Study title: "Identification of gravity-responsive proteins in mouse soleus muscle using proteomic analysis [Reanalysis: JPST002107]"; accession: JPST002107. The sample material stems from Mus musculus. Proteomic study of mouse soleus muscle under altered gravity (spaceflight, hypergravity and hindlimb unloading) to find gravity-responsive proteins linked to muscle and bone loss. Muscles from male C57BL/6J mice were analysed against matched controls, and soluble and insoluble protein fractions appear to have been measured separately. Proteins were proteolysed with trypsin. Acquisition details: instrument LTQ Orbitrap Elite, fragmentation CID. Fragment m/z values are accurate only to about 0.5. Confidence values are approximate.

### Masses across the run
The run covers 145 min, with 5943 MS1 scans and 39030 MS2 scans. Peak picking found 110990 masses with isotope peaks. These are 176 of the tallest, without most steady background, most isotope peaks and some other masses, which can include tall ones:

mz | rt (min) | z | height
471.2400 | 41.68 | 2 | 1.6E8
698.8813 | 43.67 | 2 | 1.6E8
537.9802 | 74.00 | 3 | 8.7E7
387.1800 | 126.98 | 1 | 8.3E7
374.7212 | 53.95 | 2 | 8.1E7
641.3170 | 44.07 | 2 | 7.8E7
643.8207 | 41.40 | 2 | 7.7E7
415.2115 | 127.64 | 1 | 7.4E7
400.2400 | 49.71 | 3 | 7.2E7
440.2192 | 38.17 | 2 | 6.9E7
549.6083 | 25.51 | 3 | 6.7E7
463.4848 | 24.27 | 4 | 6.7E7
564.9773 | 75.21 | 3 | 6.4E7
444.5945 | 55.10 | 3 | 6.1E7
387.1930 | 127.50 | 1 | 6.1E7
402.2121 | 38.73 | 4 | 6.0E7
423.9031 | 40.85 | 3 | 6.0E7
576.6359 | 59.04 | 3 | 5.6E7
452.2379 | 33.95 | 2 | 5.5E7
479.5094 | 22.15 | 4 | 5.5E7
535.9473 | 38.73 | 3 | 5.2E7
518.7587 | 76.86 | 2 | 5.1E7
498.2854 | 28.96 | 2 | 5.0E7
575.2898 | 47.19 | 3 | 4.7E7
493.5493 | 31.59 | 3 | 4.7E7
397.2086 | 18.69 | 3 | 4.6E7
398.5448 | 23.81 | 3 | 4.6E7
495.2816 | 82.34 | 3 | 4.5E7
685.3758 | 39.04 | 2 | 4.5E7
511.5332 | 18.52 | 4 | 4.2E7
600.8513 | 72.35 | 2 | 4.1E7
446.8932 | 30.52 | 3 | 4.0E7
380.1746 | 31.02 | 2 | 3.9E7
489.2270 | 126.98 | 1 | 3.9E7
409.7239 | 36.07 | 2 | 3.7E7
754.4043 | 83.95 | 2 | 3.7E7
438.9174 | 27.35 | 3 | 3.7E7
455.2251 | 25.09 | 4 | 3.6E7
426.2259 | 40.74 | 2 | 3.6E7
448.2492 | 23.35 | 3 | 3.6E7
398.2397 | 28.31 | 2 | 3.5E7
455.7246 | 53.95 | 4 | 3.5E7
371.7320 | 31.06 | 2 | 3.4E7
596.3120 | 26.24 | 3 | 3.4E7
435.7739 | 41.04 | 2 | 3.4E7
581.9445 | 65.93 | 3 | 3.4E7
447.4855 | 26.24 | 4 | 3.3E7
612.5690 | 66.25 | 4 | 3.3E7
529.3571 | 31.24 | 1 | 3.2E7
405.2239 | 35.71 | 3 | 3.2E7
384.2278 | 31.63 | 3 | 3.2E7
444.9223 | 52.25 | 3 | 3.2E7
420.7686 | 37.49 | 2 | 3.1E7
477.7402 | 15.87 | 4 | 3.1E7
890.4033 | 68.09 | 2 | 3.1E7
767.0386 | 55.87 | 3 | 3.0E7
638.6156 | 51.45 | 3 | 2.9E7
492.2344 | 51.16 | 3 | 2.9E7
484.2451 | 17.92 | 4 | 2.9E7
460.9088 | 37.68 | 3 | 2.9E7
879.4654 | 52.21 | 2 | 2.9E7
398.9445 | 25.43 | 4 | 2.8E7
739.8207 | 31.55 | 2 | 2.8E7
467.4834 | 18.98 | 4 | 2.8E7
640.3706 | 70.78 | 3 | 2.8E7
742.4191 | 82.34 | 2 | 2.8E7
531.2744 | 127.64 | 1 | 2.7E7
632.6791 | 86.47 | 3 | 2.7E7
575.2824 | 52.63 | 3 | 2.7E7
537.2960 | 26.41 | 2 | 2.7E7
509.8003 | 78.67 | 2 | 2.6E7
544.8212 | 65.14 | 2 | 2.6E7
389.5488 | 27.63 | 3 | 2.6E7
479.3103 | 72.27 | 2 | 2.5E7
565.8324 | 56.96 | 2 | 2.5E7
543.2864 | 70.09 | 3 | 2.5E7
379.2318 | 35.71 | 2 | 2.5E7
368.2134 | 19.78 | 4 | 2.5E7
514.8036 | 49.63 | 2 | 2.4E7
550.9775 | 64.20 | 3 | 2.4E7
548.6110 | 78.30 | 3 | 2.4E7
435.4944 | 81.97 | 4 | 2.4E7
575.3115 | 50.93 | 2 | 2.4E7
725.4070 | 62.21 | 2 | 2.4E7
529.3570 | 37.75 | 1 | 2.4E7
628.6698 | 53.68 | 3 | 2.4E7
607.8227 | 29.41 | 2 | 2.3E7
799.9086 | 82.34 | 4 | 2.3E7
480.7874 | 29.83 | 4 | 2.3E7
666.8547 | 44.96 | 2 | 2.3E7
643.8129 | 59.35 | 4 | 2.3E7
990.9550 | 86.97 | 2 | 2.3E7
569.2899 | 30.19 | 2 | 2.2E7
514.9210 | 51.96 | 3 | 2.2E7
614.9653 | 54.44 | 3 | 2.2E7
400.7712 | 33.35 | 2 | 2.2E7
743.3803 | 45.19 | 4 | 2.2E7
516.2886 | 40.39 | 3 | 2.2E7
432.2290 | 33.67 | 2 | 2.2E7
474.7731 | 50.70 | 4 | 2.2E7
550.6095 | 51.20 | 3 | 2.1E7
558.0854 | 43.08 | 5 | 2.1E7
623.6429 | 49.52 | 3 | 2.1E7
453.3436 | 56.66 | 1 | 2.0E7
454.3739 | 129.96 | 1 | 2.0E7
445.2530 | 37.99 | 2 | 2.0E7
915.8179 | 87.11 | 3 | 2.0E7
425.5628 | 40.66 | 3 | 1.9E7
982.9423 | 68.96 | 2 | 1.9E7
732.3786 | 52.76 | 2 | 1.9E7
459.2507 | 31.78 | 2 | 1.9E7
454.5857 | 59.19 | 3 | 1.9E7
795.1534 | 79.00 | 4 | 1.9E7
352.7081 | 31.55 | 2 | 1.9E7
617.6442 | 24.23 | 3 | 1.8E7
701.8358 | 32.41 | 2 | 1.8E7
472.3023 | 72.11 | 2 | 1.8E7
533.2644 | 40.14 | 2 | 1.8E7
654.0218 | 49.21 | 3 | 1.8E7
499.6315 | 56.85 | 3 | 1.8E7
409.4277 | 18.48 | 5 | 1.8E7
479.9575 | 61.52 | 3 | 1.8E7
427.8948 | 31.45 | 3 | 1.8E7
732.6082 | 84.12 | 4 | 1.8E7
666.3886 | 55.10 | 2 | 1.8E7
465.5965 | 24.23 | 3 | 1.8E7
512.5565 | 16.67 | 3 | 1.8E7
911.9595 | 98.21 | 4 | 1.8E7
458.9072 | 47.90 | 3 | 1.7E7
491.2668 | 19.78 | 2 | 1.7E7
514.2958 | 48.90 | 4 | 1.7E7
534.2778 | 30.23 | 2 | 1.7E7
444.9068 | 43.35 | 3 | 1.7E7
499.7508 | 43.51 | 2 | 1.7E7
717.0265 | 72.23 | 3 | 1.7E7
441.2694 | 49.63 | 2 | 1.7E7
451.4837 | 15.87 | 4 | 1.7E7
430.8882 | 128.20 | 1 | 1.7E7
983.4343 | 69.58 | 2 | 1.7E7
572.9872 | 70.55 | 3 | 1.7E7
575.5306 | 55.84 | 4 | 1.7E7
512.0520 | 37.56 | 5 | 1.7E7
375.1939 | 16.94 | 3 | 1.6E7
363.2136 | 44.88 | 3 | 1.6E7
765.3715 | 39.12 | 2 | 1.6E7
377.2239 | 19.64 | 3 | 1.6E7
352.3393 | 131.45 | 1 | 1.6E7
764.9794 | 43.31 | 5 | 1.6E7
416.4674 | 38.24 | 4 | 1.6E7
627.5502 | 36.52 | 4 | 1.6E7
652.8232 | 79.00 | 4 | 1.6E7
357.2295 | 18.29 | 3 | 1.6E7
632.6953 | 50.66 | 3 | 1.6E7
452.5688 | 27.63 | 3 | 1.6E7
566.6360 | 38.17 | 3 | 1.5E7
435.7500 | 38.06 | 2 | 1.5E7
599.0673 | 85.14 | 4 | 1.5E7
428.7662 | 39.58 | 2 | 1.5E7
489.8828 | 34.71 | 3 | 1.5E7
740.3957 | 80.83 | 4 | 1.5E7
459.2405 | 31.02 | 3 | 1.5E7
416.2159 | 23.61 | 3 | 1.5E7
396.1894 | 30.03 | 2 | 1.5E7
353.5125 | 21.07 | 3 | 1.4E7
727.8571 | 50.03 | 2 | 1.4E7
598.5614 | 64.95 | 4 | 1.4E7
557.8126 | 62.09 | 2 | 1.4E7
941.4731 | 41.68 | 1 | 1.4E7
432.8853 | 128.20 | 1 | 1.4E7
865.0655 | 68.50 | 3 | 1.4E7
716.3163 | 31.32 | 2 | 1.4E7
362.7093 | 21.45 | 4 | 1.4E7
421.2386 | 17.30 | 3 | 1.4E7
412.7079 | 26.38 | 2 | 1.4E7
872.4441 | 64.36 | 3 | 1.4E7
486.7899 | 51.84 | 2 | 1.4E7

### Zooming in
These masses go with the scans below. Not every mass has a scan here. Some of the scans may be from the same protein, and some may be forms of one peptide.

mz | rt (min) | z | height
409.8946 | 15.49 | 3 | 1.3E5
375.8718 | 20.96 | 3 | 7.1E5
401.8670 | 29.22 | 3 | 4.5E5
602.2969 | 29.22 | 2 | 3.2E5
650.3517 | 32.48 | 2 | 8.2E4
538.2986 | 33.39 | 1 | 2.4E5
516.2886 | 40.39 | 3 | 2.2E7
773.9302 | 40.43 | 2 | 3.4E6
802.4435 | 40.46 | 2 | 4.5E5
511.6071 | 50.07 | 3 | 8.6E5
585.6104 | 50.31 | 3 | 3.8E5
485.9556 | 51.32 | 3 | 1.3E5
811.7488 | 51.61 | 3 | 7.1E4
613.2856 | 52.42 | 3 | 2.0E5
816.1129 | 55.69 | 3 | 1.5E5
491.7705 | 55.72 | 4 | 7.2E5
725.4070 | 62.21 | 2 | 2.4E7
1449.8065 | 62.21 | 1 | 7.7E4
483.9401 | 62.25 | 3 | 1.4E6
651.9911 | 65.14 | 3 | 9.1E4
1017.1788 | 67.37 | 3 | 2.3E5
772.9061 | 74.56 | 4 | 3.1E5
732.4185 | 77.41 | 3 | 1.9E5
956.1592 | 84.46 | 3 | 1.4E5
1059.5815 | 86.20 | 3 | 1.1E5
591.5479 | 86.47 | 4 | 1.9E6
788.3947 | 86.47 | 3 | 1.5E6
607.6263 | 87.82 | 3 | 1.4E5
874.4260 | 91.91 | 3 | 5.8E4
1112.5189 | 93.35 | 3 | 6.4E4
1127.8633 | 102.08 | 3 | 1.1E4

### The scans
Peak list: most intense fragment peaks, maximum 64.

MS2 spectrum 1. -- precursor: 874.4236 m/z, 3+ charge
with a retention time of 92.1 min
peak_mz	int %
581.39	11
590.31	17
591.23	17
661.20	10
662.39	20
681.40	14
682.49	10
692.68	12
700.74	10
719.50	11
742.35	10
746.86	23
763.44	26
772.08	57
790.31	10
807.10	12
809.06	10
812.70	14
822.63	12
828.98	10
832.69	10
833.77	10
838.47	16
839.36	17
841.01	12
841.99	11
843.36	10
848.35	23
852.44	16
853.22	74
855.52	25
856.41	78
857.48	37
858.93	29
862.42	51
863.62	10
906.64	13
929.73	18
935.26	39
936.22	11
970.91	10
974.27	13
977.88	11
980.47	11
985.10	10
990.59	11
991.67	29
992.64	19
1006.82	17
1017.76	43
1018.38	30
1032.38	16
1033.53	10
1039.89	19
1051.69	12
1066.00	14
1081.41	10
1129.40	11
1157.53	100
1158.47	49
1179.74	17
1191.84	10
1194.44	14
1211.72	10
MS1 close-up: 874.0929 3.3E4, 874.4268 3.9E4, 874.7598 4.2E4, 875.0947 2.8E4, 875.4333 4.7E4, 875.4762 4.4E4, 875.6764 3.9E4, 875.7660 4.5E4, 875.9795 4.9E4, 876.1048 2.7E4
Proposed sequence: VTYMEEERNFTTEQ[+0.9840]VTAMLLSK
Match confidence: 0.40
Runners-up: VTYMEEERN[+0.9840]FTTEQVTAMLLSK, 0.35; VTYMEEER[+0.9840]NFTTEQVTAMLLSK, 0.05
The fragments leave the site open.
Matched peaks for the leading candidate: 591.23: y5+, 662.39: y6+, 700.74: b11++, 763.44: y7+, 862.42: y8+, 935.26: y16++, 980.47: b16++, 991.67: y9+, 992.64: y9+ isotope, 1081.41: b18++

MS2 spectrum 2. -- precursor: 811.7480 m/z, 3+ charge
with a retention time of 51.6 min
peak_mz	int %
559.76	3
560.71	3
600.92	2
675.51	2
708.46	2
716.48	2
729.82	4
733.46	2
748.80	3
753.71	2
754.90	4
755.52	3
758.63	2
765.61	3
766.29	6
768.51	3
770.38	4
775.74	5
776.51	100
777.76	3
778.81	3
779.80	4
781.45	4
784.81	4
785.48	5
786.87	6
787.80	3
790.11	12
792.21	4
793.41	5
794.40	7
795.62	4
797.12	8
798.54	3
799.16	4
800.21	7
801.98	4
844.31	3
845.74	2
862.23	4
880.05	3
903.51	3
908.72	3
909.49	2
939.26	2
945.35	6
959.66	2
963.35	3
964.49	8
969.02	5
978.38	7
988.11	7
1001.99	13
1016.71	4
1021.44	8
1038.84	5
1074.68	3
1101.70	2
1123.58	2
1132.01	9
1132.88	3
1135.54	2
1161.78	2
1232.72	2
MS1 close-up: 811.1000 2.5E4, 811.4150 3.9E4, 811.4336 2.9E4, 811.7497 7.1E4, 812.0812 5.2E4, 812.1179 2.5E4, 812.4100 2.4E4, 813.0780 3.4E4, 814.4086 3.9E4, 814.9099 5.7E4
Proposed sequence: AVDDSEEGRKLASGNVEVLTQSK selected as M+1
Match confidence: 0.90
Matched peaks: 675.51: y6+, 903.51: y8+, 1132.01: y21++, 1232.72: y12+

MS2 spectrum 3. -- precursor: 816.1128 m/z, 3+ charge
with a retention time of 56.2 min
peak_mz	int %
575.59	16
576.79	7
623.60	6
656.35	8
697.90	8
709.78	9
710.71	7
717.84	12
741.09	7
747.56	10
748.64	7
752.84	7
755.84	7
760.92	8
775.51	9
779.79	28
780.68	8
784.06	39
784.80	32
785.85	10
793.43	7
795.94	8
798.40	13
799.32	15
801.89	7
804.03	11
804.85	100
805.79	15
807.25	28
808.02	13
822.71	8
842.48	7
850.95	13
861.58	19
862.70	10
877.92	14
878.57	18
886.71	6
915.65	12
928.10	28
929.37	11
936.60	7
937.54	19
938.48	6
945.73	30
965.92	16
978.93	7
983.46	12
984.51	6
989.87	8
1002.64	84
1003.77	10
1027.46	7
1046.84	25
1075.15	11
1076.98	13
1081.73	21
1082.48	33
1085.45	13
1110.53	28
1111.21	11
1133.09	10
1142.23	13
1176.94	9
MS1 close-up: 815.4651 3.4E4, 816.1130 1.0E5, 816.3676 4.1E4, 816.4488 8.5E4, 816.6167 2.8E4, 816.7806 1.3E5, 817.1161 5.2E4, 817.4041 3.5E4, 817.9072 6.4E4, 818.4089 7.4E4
Proposed sequence: [+57.0215]-QVASMTKPTTIIEKNGDTITIK
Match confidence: 0.30
Matched peaks: 747.56: y7+, 793.43: b14++, 822.71: y15++, 861.58: y8+, 862.70: y8+ isotope, 886.71: y16++, 936.60: b17++, 983.46: b9-H2O+, 1002.64: y18++, 1081.73: y20++

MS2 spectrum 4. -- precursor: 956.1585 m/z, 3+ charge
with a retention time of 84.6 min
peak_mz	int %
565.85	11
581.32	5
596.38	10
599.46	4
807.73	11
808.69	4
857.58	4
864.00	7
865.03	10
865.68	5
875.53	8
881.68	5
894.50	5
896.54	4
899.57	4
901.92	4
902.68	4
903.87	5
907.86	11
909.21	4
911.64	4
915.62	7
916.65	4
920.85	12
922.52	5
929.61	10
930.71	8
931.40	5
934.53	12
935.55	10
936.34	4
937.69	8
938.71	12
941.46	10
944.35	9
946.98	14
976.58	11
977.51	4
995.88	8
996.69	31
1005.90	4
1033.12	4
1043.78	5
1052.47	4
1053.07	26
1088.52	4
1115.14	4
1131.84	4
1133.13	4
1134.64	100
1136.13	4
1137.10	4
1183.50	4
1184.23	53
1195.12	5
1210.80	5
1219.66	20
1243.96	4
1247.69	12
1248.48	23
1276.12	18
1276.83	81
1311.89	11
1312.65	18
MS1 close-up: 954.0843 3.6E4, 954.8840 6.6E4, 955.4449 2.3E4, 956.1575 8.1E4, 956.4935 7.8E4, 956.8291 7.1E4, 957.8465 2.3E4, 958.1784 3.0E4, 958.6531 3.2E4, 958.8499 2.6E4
Proposed sequence: GSVAGGAVYLVYDQ[+0.9840]ELLGPSDKSEAALR
Match confidence: 0.75
Matched peaks: 565.85: y11++, 581.32: b8-H2O+, 599.46: b8+, 865.68: y16++, 875.53: b10+, 946.98: y17++, 976.58: y9+, 977.51: y9+ isotope, 996.69: y18++, 1053.07: y19++, 1134.64: y20++, 1184.23: y21++, 1248.48: y23++, 1276.83: y24++, 1312.65: y25++

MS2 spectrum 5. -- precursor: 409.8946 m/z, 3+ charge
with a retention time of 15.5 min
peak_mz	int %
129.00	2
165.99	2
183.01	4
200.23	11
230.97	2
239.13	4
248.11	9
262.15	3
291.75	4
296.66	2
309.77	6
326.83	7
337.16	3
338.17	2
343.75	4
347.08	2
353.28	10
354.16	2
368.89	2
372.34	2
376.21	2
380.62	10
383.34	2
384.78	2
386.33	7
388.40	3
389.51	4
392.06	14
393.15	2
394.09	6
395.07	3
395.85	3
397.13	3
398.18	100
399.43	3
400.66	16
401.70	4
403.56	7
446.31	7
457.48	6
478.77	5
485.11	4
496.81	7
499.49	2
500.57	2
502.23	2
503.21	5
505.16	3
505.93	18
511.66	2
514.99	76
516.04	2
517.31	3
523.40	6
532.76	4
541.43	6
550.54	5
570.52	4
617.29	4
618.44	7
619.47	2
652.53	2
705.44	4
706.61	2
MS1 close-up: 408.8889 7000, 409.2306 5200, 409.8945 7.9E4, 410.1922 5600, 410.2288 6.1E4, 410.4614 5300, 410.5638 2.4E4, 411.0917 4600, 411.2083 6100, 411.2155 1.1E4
Proposed sequence: AQHSVSTEKIK
Match confidence: 0.99
Matched peaks: 200.23: b2+, 337.16: b3+, 353.28: y6++, 388.40: y3+, 505.93: y9-H2O++, 514.99: y9++, 517.31: y4+, 523.40: b5+, 618.44: y5+, 619.47: y5+ isotope, 705.44: y6+, 706.61: y6+ isotope

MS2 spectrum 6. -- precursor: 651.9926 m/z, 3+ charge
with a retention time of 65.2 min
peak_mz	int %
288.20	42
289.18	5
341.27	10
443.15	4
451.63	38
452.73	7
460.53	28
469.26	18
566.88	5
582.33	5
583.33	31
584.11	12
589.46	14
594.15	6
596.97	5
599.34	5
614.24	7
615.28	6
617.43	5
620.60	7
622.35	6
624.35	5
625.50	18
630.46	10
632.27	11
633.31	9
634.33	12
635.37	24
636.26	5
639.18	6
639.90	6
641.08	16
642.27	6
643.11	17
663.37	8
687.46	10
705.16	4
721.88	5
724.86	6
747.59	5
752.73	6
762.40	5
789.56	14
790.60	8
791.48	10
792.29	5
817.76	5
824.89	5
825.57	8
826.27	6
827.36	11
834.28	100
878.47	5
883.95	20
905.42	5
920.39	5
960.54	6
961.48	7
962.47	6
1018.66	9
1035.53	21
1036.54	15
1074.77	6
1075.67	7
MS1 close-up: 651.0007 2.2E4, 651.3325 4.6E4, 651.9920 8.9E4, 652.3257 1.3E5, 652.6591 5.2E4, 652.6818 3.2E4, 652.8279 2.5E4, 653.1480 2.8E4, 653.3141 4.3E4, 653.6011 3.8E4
Proposed sequence: SSKELEDMN[+0.9840]QKLFDLR
Match confidence: 0.90
Runners-up: SSKELEDMNQ[+0.9840]KLFDLR, 0.10
The fragments leave the site open.
Matched peaks for the leading candidate: 288.20: y2+, 451.63: b8-H2O++, 460.53: y7++ or b8++, 469.26: b12+++, 582.33: b10++, 583.33: y9++, 641.08: y10++, 663.37: y5+, 789.56: b7+, 790.60: b7+ isotope, 791.48: y6+, 792.29: y6+ isotope, 834.28: b14++, 920.39: b8+, 1035.53: b9+, 1036.54: b9+ isotope

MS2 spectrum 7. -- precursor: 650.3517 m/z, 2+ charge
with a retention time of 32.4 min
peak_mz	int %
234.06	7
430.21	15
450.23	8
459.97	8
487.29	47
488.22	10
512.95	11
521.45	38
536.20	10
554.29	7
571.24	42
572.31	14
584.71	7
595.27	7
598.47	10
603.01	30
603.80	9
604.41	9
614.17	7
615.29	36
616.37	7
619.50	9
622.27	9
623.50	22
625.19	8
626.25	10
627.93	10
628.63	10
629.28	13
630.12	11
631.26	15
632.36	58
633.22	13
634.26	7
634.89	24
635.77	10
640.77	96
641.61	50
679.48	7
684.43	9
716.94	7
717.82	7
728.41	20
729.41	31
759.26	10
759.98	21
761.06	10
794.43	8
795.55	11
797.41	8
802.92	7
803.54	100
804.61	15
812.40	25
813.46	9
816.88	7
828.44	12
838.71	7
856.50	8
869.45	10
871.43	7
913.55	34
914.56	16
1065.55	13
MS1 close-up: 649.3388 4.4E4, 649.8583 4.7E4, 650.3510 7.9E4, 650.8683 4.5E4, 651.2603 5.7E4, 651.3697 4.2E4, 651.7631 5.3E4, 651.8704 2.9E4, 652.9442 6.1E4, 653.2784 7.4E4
Proposed sequence: GTVQGQLQGPVSK selected as M+1
Match confidence: 0.90
Matched peaks: 234.06: y2+, 430.21: y4+, 487.29: y5+, 488.22: y5+ isotope, 521.45: y10++, 554.29: b6-NH3+, 571.24: b6+, 572.31: b6+ isotope, 615.29: y6+, 616.37: y6+ isotope, 640.77: parent-H2O++, 684.43: b7+, 728.41: y7+, 794.43: b8-H2O+, 812.40: b8+, 813.46: b8+ isotope, 856.50: y8+, 869.45: b9+, 913.55: y9+, 914.56: y9+ isotope, 1065.55: b11+

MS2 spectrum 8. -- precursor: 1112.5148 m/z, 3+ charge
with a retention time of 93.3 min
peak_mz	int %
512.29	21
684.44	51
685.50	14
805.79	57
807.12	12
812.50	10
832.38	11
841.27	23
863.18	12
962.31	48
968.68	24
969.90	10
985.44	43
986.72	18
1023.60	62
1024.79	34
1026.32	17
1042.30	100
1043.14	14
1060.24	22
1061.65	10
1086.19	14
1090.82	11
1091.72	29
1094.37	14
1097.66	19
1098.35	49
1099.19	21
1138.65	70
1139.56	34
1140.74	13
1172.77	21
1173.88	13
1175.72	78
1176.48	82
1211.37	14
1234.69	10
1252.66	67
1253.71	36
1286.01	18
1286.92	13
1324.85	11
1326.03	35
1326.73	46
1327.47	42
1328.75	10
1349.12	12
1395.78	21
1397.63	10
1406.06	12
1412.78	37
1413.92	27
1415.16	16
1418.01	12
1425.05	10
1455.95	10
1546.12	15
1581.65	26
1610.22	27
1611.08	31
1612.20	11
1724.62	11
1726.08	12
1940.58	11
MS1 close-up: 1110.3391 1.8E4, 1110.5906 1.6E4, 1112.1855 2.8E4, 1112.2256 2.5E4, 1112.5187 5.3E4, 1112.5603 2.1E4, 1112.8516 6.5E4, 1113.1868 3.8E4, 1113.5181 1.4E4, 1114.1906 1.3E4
Proposed sequence: ALGALVDNC[+57.0215]APGLC[+57.0215]PDWEAWDPNQPVQNAR selected as M+1
Match confidence: 0.60
Runners-up: ALGALVDN[+0.9840]C[+57.0215]APGLC[+57.0215]PDWEAWDPNQPVQNAR, 0.15
Matched peaks for the leading candidate: 512.29: y9++, 684.44: y6+, 685.50: y6+ isotope, 812.50: y7+, 962.31: y16++, 985.44: b10+, 1023.60: y9+, 1024.79: y9+ isotope, 1042.30: y17++, 1138.65: y10+, 1175.72: y20++, 1211.37: y21++, 1234.69: b13-H2O+, 1252.66: b13+, 1253.71: b13+ isotope, 1326.03: b24++, 1395.78: y12+, 1406.06: y24++, 1412.78: b14+, 1413.92: b14+ isotope

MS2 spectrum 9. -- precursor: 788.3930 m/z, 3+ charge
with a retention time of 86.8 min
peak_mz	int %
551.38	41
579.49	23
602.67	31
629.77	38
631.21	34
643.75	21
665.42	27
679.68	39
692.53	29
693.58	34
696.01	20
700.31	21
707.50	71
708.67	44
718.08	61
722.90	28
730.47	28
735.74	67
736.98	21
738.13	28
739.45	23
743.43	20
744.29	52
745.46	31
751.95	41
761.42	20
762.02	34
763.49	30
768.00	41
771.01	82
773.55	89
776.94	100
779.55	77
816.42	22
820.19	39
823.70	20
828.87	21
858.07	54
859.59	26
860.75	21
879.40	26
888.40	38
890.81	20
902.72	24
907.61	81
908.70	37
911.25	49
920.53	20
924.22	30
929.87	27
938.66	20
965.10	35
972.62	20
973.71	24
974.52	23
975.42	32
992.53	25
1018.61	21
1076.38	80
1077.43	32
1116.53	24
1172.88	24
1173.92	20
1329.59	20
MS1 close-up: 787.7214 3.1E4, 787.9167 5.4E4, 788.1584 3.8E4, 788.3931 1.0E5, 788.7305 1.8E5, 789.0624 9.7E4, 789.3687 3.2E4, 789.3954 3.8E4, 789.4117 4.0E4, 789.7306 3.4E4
Proposed sequence: LVDSKNFDDYMKSLGVGFATR
Match confidence: 0.99
Matched peaks: 551.38: y5+, 679.68: y18+++, 707.50: y7+, 718.08: y19+++, 722.90: y13++, 828.87: b14++, 907.61: y9+, 908.70: y9+ isotope, 911.25: y16++, 975.42: y17++, 1018.61: y18++ or y10-NH3+, 1076.38: y19++, 1329.59: y12+

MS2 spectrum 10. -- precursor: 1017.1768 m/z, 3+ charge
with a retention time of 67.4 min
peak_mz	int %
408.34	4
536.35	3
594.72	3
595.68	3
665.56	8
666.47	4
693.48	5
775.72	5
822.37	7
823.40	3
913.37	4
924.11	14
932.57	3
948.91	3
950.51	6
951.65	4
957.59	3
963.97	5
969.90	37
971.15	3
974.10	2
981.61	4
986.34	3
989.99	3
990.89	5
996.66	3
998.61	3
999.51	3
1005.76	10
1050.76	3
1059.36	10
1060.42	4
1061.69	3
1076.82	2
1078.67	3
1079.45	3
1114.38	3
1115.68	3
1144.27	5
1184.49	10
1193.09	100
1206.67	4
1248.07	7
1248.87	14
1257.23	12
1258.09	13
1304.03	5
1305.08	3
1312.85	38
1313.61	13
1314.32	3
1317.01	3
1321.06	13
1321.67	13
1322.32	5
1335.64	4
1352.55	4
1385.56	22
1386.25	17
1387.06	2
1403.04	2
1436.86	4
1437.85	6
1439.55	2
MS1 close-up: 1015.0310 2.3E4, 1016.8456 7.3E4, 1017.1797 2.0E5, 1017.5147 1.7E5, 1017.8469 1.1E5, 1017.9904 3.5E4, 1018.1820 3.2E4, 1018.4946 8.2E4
Proposed sequence: AAHKQEPGLGFSFELTEQQKEFQATAR selected as M+1
Match confidence: 0.80
Matched peaks: 408.34: b4+, 536.35: b5+, 665.56: b6+, 666.47: b6+ isotope, 693.48: y6+, 775.72: y13++, 822.37: y7+, 823.40: y7+ isotope, 924.11: y24+++, 950.51: y8+, 951.65: y8+ isotope, 969.90: y25+++, 1059.36: y18++, 1078.67: y9+, 1115.68: y19++, 1144.27: y20++, 1193.09: y21++, 1257.23: y22++, 1321.06: y23++, 1335.64: y11+, 1385.56: y24++, 1436.86: y12+, 1437.85: b26++

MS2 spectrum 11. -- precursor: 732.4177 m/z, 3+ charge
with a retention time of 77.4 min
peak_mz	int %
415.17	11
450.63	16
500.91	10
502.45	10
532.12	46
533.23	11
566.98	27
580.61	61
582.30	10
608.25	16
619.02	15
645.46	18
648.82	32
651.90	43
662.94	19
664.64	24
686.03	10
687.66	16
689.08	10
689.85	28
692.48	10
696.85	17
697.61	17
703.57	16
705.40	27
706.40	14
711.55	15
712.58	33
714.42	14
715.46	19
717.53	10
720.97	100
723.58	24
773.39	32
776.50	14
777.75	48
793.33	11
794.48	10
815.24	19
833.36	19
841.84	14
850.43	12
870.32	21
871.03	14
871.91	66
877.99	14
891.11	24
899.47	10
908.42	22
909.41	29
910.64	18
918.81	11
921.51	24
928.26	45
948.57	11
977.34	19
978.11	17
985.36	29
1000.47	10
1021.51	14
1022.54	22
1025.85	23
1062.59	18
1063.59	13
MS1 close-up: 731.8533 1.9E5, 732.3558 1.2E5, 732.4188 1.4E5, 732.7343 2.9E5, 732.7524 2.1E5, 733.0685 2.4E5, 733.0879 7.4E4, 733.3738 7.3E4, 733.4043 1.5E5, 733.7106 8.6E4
Proposed sequence: ELVDGKLILTLTH[+57.0215]GSVVSTR
Match confidence: 0.65
Matched peaks: 580.61: y16+++, 648.82: b12++, 651.90: y18+++, 664.64: y12++, 705.40: y7+, 706.40: y7+ isotope, 720.97: y13++, 777.75: y14++, 841.84: y15++, 870.32: y16++, 899.47: y8+, 977.34: y18++, 1000.47: y9+

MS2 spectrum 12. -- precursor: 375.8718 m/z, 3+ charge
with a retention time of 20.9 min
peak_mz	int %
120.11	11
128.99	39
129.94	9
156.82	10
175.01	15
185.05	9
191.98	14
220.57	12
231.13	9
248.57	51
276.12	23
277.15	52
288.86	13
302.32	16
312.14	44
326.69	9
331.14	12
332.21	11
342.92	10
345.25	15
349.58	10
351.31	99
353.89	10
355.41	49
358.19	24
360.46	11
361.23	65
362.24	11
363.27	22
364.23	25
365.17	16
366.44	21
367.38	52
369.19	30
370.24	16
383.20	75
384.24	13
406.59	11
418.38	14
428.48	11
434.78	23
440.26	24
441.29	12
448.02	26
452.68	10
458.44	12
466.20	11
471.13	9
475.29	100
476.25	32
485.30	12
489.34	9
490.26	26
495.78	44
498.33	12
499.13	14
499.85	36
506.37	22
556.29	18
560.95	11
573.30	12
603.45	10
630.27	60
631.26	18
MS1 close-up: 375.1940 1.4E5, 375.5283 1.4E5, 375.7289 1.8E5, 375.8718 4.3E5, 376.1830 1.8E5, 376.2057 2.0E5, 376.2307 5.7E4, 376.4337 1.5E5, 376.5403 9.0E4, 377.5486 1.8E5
Proposed sequence: KELSD[+57.0215]IAHR
Match confidence: 0.40
Runners-up: KELSDIAH[+57.0215]R, 0.20; KE[+57.0215]LSDIAHR, 0.10
The fragments leave the site open.
Matched peaks for the leading candidate: 175.01: y1+, 248.57: y4++, 312.14: y2+, 383.20: y3+, 384.24: y3+ isotope, 434.78: y7++, 630.27: b5+, 631.26: b5+ isotope

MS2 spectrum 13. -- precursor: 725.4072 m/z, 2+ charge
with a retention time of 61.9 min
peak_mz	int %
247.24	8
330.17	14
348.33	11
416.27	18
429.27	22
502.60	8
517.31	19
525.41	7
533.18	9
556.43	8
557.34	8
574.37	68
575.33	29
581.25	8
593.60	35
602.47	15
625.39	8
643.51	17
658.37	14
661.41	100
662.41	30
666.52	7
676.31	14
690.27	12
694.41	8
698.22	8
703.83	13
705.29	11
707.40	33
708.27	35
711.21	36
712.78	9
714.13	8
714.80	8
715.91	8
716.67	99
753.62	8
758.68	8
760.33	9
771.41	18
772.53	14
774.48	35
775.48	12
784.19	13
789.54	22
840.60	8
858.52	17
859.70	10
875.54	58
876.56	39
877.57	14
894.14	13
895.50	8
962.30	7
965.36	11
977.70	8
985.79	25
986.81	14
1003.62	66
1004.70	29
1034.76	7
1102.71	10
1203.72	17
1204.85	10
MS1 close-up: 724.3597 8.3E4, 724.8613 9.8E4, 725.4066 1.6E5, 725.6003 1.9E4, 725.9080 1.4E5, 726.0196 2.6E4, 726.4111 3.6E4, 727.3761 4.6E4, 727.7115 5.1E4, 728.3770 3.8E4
Proposed sequence: FVTVQTISGTGALR
Match confidence: 0.99
Matched peaks: 247.24: b2+, 330.17: b3-H2O+, 348.33: b3+, 416.27: y4+, 429.27: b4-H2O+, 502.60: y10++, 517.31: y5+, 556.43: y6-H2O+, 574.37: y6+, 575.33: b5+, 602.47: y12++, 658.37: b6-H2O+, 661.41: y7+, 662.41: y7+ isotope, 676.31: b6+, 716.67: parent-H2O++, 771.41: b7-H2O+, 774.48: y8+, 775.48: y8+ isotope, 789.54: b7+, 858.52: b8-H2O+ or y9-NH3+, 875.54: y9+, 1003.62: y10+, 1004.70: y10+ isotope, 1034.76: b10+, 1102.71: y11+, 1203.72: y12+, 1204.85: y12+ isotope

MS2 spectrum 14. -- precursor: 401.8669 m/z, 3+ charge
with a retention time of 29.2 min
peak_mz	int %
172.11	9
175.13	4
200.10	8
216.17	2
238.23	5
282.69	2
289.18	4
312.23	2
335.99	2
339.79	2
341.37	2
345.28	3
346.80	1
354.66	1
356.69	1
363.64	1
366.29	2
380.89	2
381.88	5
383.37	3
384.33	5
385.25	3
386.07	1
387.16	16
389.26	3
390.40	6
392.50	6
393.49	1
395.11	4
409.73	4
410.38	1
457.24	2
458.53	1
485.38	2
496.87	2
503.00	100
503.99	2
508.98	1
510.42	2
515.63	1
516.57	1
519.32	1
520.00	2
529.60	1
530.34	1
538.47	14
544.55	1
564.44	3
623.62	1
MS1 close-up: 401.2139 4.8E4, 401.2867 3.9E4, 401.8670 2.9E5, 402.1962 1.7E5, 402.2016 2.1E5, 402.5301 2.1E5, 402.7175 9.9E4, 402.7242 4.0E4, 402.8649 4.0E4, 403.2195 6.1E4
Proposed sequence: [+57.0215]-AAWEVDSGRR
Match confidence: 0.85
Matched peaks: 172.11: a2+, 175.13: y1+, 200.10: b2+, 238.23: y4++, 345.28: y6++, 409.73: y7++, 503.00: y8++, 538.47: y9++

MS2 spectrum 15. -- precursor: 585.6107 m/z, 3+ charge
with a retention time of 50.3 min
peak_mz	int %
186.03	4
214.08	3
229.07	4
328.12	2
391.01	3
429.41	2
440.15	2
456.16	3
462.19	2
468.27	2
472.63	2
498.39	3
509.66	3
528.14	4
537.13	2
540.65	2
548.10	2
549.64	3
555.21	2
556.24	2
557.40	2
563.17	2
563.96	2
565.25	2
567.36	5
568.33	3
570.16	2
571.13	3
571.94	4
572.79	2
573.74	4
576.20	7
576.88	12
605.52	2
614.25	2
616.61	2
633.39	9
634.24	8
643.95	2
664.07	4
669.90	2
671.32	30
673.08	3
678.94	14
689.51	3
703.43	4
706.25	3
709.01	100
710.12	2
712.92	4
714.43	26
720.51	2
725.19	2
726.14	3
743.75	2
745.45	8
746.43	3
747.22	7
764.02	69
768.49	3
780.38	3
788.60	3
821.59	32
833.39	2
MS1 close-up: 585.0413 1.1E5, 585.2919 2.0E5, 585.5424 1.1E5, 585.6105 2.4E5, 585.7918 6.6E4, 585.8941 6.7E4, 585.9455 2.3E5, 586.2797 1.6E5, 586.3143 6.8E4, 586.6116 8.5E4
Proposed sequence: IDVAEEEKYDM[+57.0215]EVK
Match confidence: 0.30
Runners-up: IDVAEEEKYDME[+57.0215]VK, 0.15; IDVAEEEK[+57.0215]YDMEVK, 0.15; IDVAEEEKYDMEVK[+57.0215], 0.05
The fragments leave the site open.
Matched peaks for the leading candidate: 328.12: b3+, 528.14: b5+, 563.17: y4+, 614.25: y9++, 678.94: y10++, 714.43: y11++, 764.02: y12++, 821.59: y13++

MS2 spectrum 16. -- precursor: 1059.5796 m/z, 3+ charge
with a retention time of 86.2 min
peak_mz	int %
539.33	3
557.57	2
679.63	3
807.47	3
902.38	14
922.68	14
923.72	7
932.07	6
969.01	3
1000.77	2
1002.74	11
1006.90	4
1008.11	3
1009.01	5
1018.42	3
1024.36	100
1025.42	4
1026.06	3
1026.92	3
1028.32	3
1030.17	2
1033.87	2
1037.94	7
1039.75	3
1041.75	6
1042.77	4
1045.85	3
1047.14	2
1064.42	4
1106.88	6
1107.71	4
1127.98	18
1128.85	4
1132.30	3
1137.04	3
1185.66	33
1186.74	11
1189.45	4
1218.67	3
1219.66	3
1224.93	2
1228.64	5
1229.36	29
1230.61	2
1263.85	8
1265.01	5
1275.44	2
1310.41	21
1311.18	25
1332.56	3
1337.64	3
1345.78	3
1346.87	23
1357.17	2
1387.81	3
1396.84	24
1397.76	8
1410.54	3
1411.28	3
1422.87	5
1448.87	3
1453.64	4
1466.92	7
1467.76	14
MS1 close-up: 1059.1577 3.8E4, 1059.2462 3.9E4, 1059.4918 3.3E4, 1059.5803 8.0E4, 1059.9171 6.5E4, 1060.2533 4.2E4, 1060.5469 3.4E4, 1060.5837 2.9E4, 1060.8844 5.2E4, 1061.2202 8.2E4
Proposed sequence: none found

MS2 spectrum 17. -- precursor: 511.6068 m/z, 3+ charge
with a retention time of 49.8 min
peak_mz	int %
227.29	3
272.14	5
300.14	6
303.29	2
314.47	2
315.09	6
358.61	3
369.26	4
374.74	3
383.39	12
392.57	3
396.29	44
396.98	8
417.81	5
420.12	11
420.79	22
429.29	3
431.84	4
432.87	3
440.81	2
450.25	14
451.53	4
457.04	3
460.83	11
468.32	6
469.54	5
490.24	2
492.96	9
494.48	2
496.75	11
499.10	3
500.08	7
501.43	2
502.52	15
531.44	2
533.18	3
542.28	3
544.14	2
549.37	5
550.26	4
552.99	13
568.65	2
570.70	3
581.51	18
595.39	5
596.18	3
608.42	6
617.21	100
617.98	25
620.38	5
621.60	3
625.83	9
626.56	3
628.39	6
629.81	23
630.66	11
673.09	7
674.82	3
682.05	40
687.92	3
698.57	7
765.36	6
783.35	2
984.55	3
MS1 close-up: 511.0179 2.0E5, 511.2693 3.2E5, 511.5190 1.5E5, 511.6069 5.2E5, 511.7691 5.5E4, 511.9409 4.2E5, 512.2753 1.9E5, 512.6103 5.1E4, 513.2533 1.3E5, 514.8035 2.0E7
Proposed sequence: [+57.0215]-IEEALGDKAVFAGR
Match confidence: 0.70
Runners-up: IE[+57.0215]EALGDKAVFAGR, 0.05
The fragments leave the site open.
Matched peaks for the leading candidate: 272.14: a2+, 300.14: b2+, 303.29: y3+, 374.74: y7++, 429.29: b3+, 450.25: y4+, 460.83: y9++, 492.96: b9++, 500.08: b4+, 542.28: b10++, 549.37: y5+, 552.99: y11++, 617.21: y12++, 620.38: y6+, 682.05: y13++, 984.55: b9+

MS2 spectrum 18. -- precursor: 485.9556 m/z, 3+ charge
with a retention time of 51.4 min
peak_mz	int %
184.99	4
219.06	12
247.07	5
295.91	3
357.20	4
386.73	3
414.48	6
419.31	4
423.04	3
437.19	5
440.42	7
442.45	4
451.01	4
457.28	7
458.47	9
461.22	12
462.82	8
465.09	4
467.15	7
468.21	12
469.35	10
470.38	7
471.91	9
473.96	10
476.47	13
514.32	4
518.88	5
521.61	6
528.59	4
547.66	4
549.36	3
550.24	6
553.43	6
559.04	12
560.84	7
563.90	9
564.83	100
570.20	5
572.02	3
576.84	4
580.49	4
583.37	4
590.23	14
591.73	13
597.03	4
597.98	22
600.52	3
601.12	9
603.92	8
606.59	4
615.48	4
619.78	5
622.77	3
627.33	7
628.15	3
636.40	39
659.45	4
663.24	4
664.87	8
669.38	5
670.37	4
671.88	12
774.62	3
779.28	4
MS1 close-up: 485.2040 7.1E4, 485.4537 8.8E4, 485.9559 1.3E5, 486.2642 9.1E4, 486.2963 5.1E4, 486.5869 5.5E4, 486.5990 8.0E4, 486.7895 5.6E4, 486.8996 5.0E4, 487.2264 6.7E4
Proposed sequence: IAATILTSPD[+57.0215]LRK
Match confidence: 0.50
Runners-up: IAATILTSPDLRK[+57.0215], 0.10
The fragments leave the site open.
Matched peaks for the leading candidate: 184.99: b2+, 357.20: b4+, 583.37: b6+, 601.12: y10++, 636.40: y11++, 671.88: y12++

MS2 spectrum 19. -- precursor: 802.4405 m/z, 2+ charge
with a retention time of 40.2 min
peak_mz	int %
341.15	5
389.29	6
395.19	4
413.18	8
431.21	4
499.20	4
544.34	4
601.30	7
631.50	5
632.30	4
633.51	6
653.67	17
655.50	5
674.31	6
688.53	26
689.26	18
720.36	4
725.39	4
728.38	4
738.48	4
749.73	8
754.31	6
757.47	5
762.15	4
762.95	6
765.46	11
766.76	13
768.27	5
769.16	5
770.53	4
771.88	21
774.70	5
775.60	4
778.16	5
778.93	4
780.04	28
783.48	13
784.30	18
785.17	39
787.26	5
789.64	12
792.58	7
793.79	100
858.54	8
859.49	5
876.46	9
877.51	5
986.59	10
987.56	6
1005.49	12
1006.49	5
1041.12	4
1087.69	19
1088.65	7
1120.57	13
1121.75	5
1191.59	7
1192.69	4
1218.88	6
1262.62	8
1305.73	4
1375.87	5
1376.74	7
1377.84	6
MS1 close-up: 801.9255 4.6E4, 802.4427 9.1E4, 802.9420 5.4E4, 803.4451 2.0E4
Proposed sequence: QVASMTK[+57.0215]PTTIIEK
Match confidence: 0.40
Runners-up: QVASMTKPTTIIE[+57.0215]K, 0.15
The fragments leave the site open.
Matched peaks for the leading candidate: 389.29: y3+, 499.20: b5-H2O+, 544.34: y9++, 601.30: b6-NH3+, 653.67: y11++, 689.26: y12++, 738.48: y13++, 783.48: y7-H2O+, 784.30: y7-NH3+, 785.17: b7-H2O+, 793.79: parent-H2O++, 986.59: y8+, 987.56: y8+ isotope, 1087.69: y9+, 1088.65: y9+ isotope, 1305.73: y11+, 1376.74: y12+, 1377.84: y12+ isotope

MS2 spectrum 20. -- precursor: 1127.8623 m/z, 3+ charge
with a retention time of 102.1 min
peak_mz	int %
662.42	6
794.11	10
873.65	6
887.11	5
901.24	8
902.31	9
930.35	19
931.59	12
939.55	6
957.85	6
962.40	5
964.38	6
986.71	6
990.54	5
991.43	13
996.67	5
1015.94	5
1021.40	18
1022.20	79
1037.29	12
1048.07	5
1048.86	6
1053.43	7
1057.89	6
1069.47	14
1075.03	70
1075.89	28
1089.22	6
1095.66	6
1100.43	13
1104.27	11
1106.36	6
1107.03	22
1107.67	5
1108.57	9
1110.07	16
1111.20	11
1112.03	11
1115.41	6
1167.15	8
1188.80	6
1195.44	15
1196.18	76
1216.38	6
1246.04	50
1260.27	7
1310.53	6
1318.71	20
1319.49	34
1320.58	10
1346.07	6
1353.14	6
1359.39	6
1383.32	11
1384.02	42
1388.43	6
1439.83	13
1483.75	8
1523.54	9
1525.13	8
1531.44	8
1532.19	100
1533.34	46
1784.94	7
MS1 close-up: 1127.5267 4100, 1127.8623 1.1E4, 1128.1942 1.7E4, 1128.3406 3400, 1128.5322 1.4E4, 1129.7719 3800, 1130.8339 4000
Proposed sequence: ASC[+57.0215]PSLEFVGLM[+15.9949]TIGSFGHDLSQGPNPDFQR selected as M+1
Match confidence: 0.85
Matched peaks: 662.42: y5+, 901.24: y16++, 930.35: y8+, 986.71: y18++, 991.43: b9+, 1037.29: y19++, 1075.03: y29+++, 1104.27: y30+++, 1167.15: y21++, 1195.44: y22++, 1246.04: b24-H2O++ or b24-NH3++, 1318.71: y24++, 1383.32: y25++, 1439.83: y26++, 1532.19: y28++

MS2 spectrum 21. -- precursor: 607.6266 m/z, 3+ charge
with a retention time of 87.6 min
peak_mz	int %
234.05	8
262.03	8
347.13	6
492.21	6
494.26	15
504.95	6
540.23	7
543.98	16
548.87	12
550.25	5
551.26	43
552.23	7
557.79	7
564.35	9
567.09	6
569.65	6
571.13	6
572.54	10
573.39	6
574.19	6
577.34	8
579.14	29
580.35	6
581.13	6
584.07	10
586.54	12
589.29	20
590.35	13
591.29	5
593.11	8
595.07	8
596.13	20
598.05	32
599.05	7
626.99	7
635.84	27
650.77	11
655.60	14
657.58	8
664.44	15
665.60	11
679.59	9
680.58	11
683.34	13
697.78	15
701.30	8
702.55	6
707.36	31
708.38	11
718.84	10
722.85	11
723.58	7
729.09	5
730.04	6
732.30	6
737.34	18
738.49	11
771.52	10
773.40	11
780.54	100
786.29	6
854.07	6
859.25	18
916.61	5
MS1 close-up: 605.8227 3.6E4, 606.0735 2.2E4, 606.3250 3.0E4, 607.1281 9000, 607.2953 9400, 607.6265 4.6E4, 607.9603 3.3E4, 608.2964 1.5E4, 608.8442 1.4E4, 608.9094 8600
Against scan 9, this peptide measures about 542.30 Da lighter. The peaks in common include that scan's y5+, y7+ and y13++. Shifted by that mass, divided by the ion's charge: that scan's b14++ to 557.79 (b9++ here).
Proposed sequence: NFDDYMKSLGVGFATR
Match confidence: 0.99
Matched peaks: 234.05: a2+, 262.03: b2+, 347.13: y3+, 494.26: y4+, 548.87: b9-H2O++, 551.26: y5+, 552.23: y5+ isotope, 557.79: b9++, 584.07: y11++, 586.54: b10++, 635.84: b11++, 664.44: b12++, 707.36: y7+, 708.38: y7+ isotope, 722.85: y13++, 771.52: y14-H2O++, 773.40: b14++, 780.54: y14++, 786.29: b6+, 854.07: y15++

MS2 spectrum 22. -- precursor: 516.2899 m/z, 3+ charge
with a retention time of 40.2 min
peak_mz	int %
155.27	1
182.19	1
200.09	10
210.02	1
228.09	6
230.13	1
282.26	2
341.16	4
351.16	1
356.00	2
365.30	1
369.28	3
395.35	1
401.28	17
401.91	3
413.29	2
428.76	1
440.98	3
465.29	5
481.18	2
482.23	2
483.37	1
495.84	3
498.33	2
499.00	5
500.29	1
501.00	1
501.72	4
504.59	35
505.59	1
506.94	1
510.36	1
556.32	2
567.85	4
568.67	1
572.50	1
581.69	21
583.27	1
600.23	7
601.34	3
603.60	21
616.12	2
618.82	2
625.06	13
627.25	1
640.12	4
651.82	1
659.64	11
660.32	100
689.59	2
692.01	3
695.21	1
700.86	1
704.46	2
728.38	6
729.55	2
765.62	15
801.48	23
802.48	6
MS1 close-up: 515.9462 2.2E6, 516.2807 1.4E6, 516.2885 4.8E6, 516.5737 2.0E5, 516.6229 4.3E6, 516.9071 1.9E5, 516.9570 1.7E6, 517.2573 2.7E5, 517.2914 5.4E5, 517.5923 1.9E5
Proposed sequence: QVASMTKPTTIIEK
Match confidence: 0.99
Matched peaks: 200.09: a2+, 228.09: b2+, 369.28: b4-NH3+, 401.28: y7++, 465.29: y8++, 581.69: y10++, 600.23: b6-H2O+, 603.60: y5+, 625.06: y11++, 660.32: y12++, 692.01: b13-H2O++, 704.46: y6+, 728.38: b7-H2O+, 729.55: b7-H2O+ isotope, 801.48: y7+, 802.48: y7+ isotope

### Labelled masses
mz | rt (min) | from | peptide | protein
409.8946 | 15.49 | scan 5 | AQHSVSTEKIK | Phpt1
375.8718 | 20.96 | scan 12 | KELSD[+57.0215]IAHR (only a guess) | Aldoa, if the peptide is right
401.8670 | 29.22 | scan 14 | [+57.0215]-AAWEVDSGRR | Acadm
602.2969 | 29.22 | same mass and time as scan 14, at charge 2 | [+57.0215]-AAWEVDSGRR | Acadm
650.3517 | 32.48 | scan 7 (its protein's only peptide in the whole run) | GTVQGQLQGPVSK selected as M+1 | Acyp1 (rests on one peptide)
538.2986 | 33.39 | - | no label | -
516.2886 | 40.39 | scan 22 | QVASMTKPTTIIEK | Fabp3
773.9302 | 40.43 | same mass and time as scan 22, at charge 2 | QVASMTKPTTIIEK | Fabp3
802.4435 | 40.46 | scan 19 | QVASMTK[+57.0215]PTTIIEK (only a guess) | Fabp3, if the peptide is right
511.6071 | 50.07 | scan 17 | [+57.0215]-IEEALGDKAVFAGR (uncertain) | Eno3, if the peptide is right
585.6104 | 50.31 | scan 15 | IDVAEEEKYDM[+57.0215]EVK (only a guess) | Tnni2, if the peptide is right
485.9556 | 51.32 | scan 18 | IAATILTSPD[+57.0215]LRK (uncertain) | Got2, if the peptide is right
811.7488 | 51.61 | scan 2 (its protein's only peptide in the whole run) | AVDDSEEGRKLASGNVEVLTQSK selected as M+1 | Cmya5 (rests on one peptide)
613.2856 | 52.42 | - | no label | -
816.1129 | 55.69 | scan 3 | [+57.0215]-QVASMTKPTTIIEKNGDTITIK (only a guess) | Fabp3, if the peptide is right
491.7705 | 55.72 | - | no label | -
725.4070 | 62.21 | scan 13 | FVTVQTISGTGALR | Got2
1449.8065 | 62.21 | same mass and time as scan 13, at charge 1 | FVTVQTISGTGALR | Got2
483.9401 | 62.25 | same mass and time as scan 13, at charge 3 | FVTVQTISGTGALR | Got2
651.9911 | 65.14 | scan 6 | SSKELEDMN[+0.9840]QKLFDLR (site uncertain) | Tnni2
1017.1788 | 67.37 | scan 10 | AAHKQEPGLGFSFELTEQQKEFQATAR selected as M+1 (uncertain) | Acadm, if the peptide is right
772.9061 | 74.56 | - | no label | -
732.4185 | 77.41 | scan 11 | ELVDGKLILTLTH[+57.0215]GSVVSTR (uncertain) | Fabp3, if the peptide is right
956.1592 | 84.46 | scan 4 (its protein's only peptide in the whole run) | GSVAGGAVYLVYDQ[+0.9840]ELLGPSDKSEAALR (uncertain) | Micos13, if the peptide is right (rests on one peptide)
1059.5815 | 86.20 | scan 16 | no label | -
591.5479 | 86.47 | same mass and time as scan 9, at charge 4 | LVDSKNFDDYMKSLGVGFATR | Fabp3
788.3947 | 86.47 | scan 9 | LVDSKNFDDYMKSLGVGFATR | Fabp3
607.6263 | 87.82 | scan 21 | NFDDYMKSLGVGFATR | Fabp3
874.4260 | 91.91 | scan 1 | VTYMEEERNFTTEQ[+0.9840]VTAMLLSK (site uncertain) | Hspa4
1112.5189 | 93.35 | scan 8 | ALGALVDNC[+57.0215]APGLC[+57.0215]PDWEAWDPNQPVQNAR selected as M+1 (uncertain) | Flnc, if the peptide is right
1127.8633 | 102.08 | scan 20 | ASC[+57.0215]PSLEFVGLM[+15.9949]TIGSFGHDLSQGPNPDFQR selected as M+1 | Plpbp

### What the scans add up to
- Scans 9, 21 and 22: 3 peptides of Fatty acid-binding protein, heart (Fabp3, P11404). These scans cover residues 11-45 of its 133 residues. Scans 3, 11 and 19 may belong here too.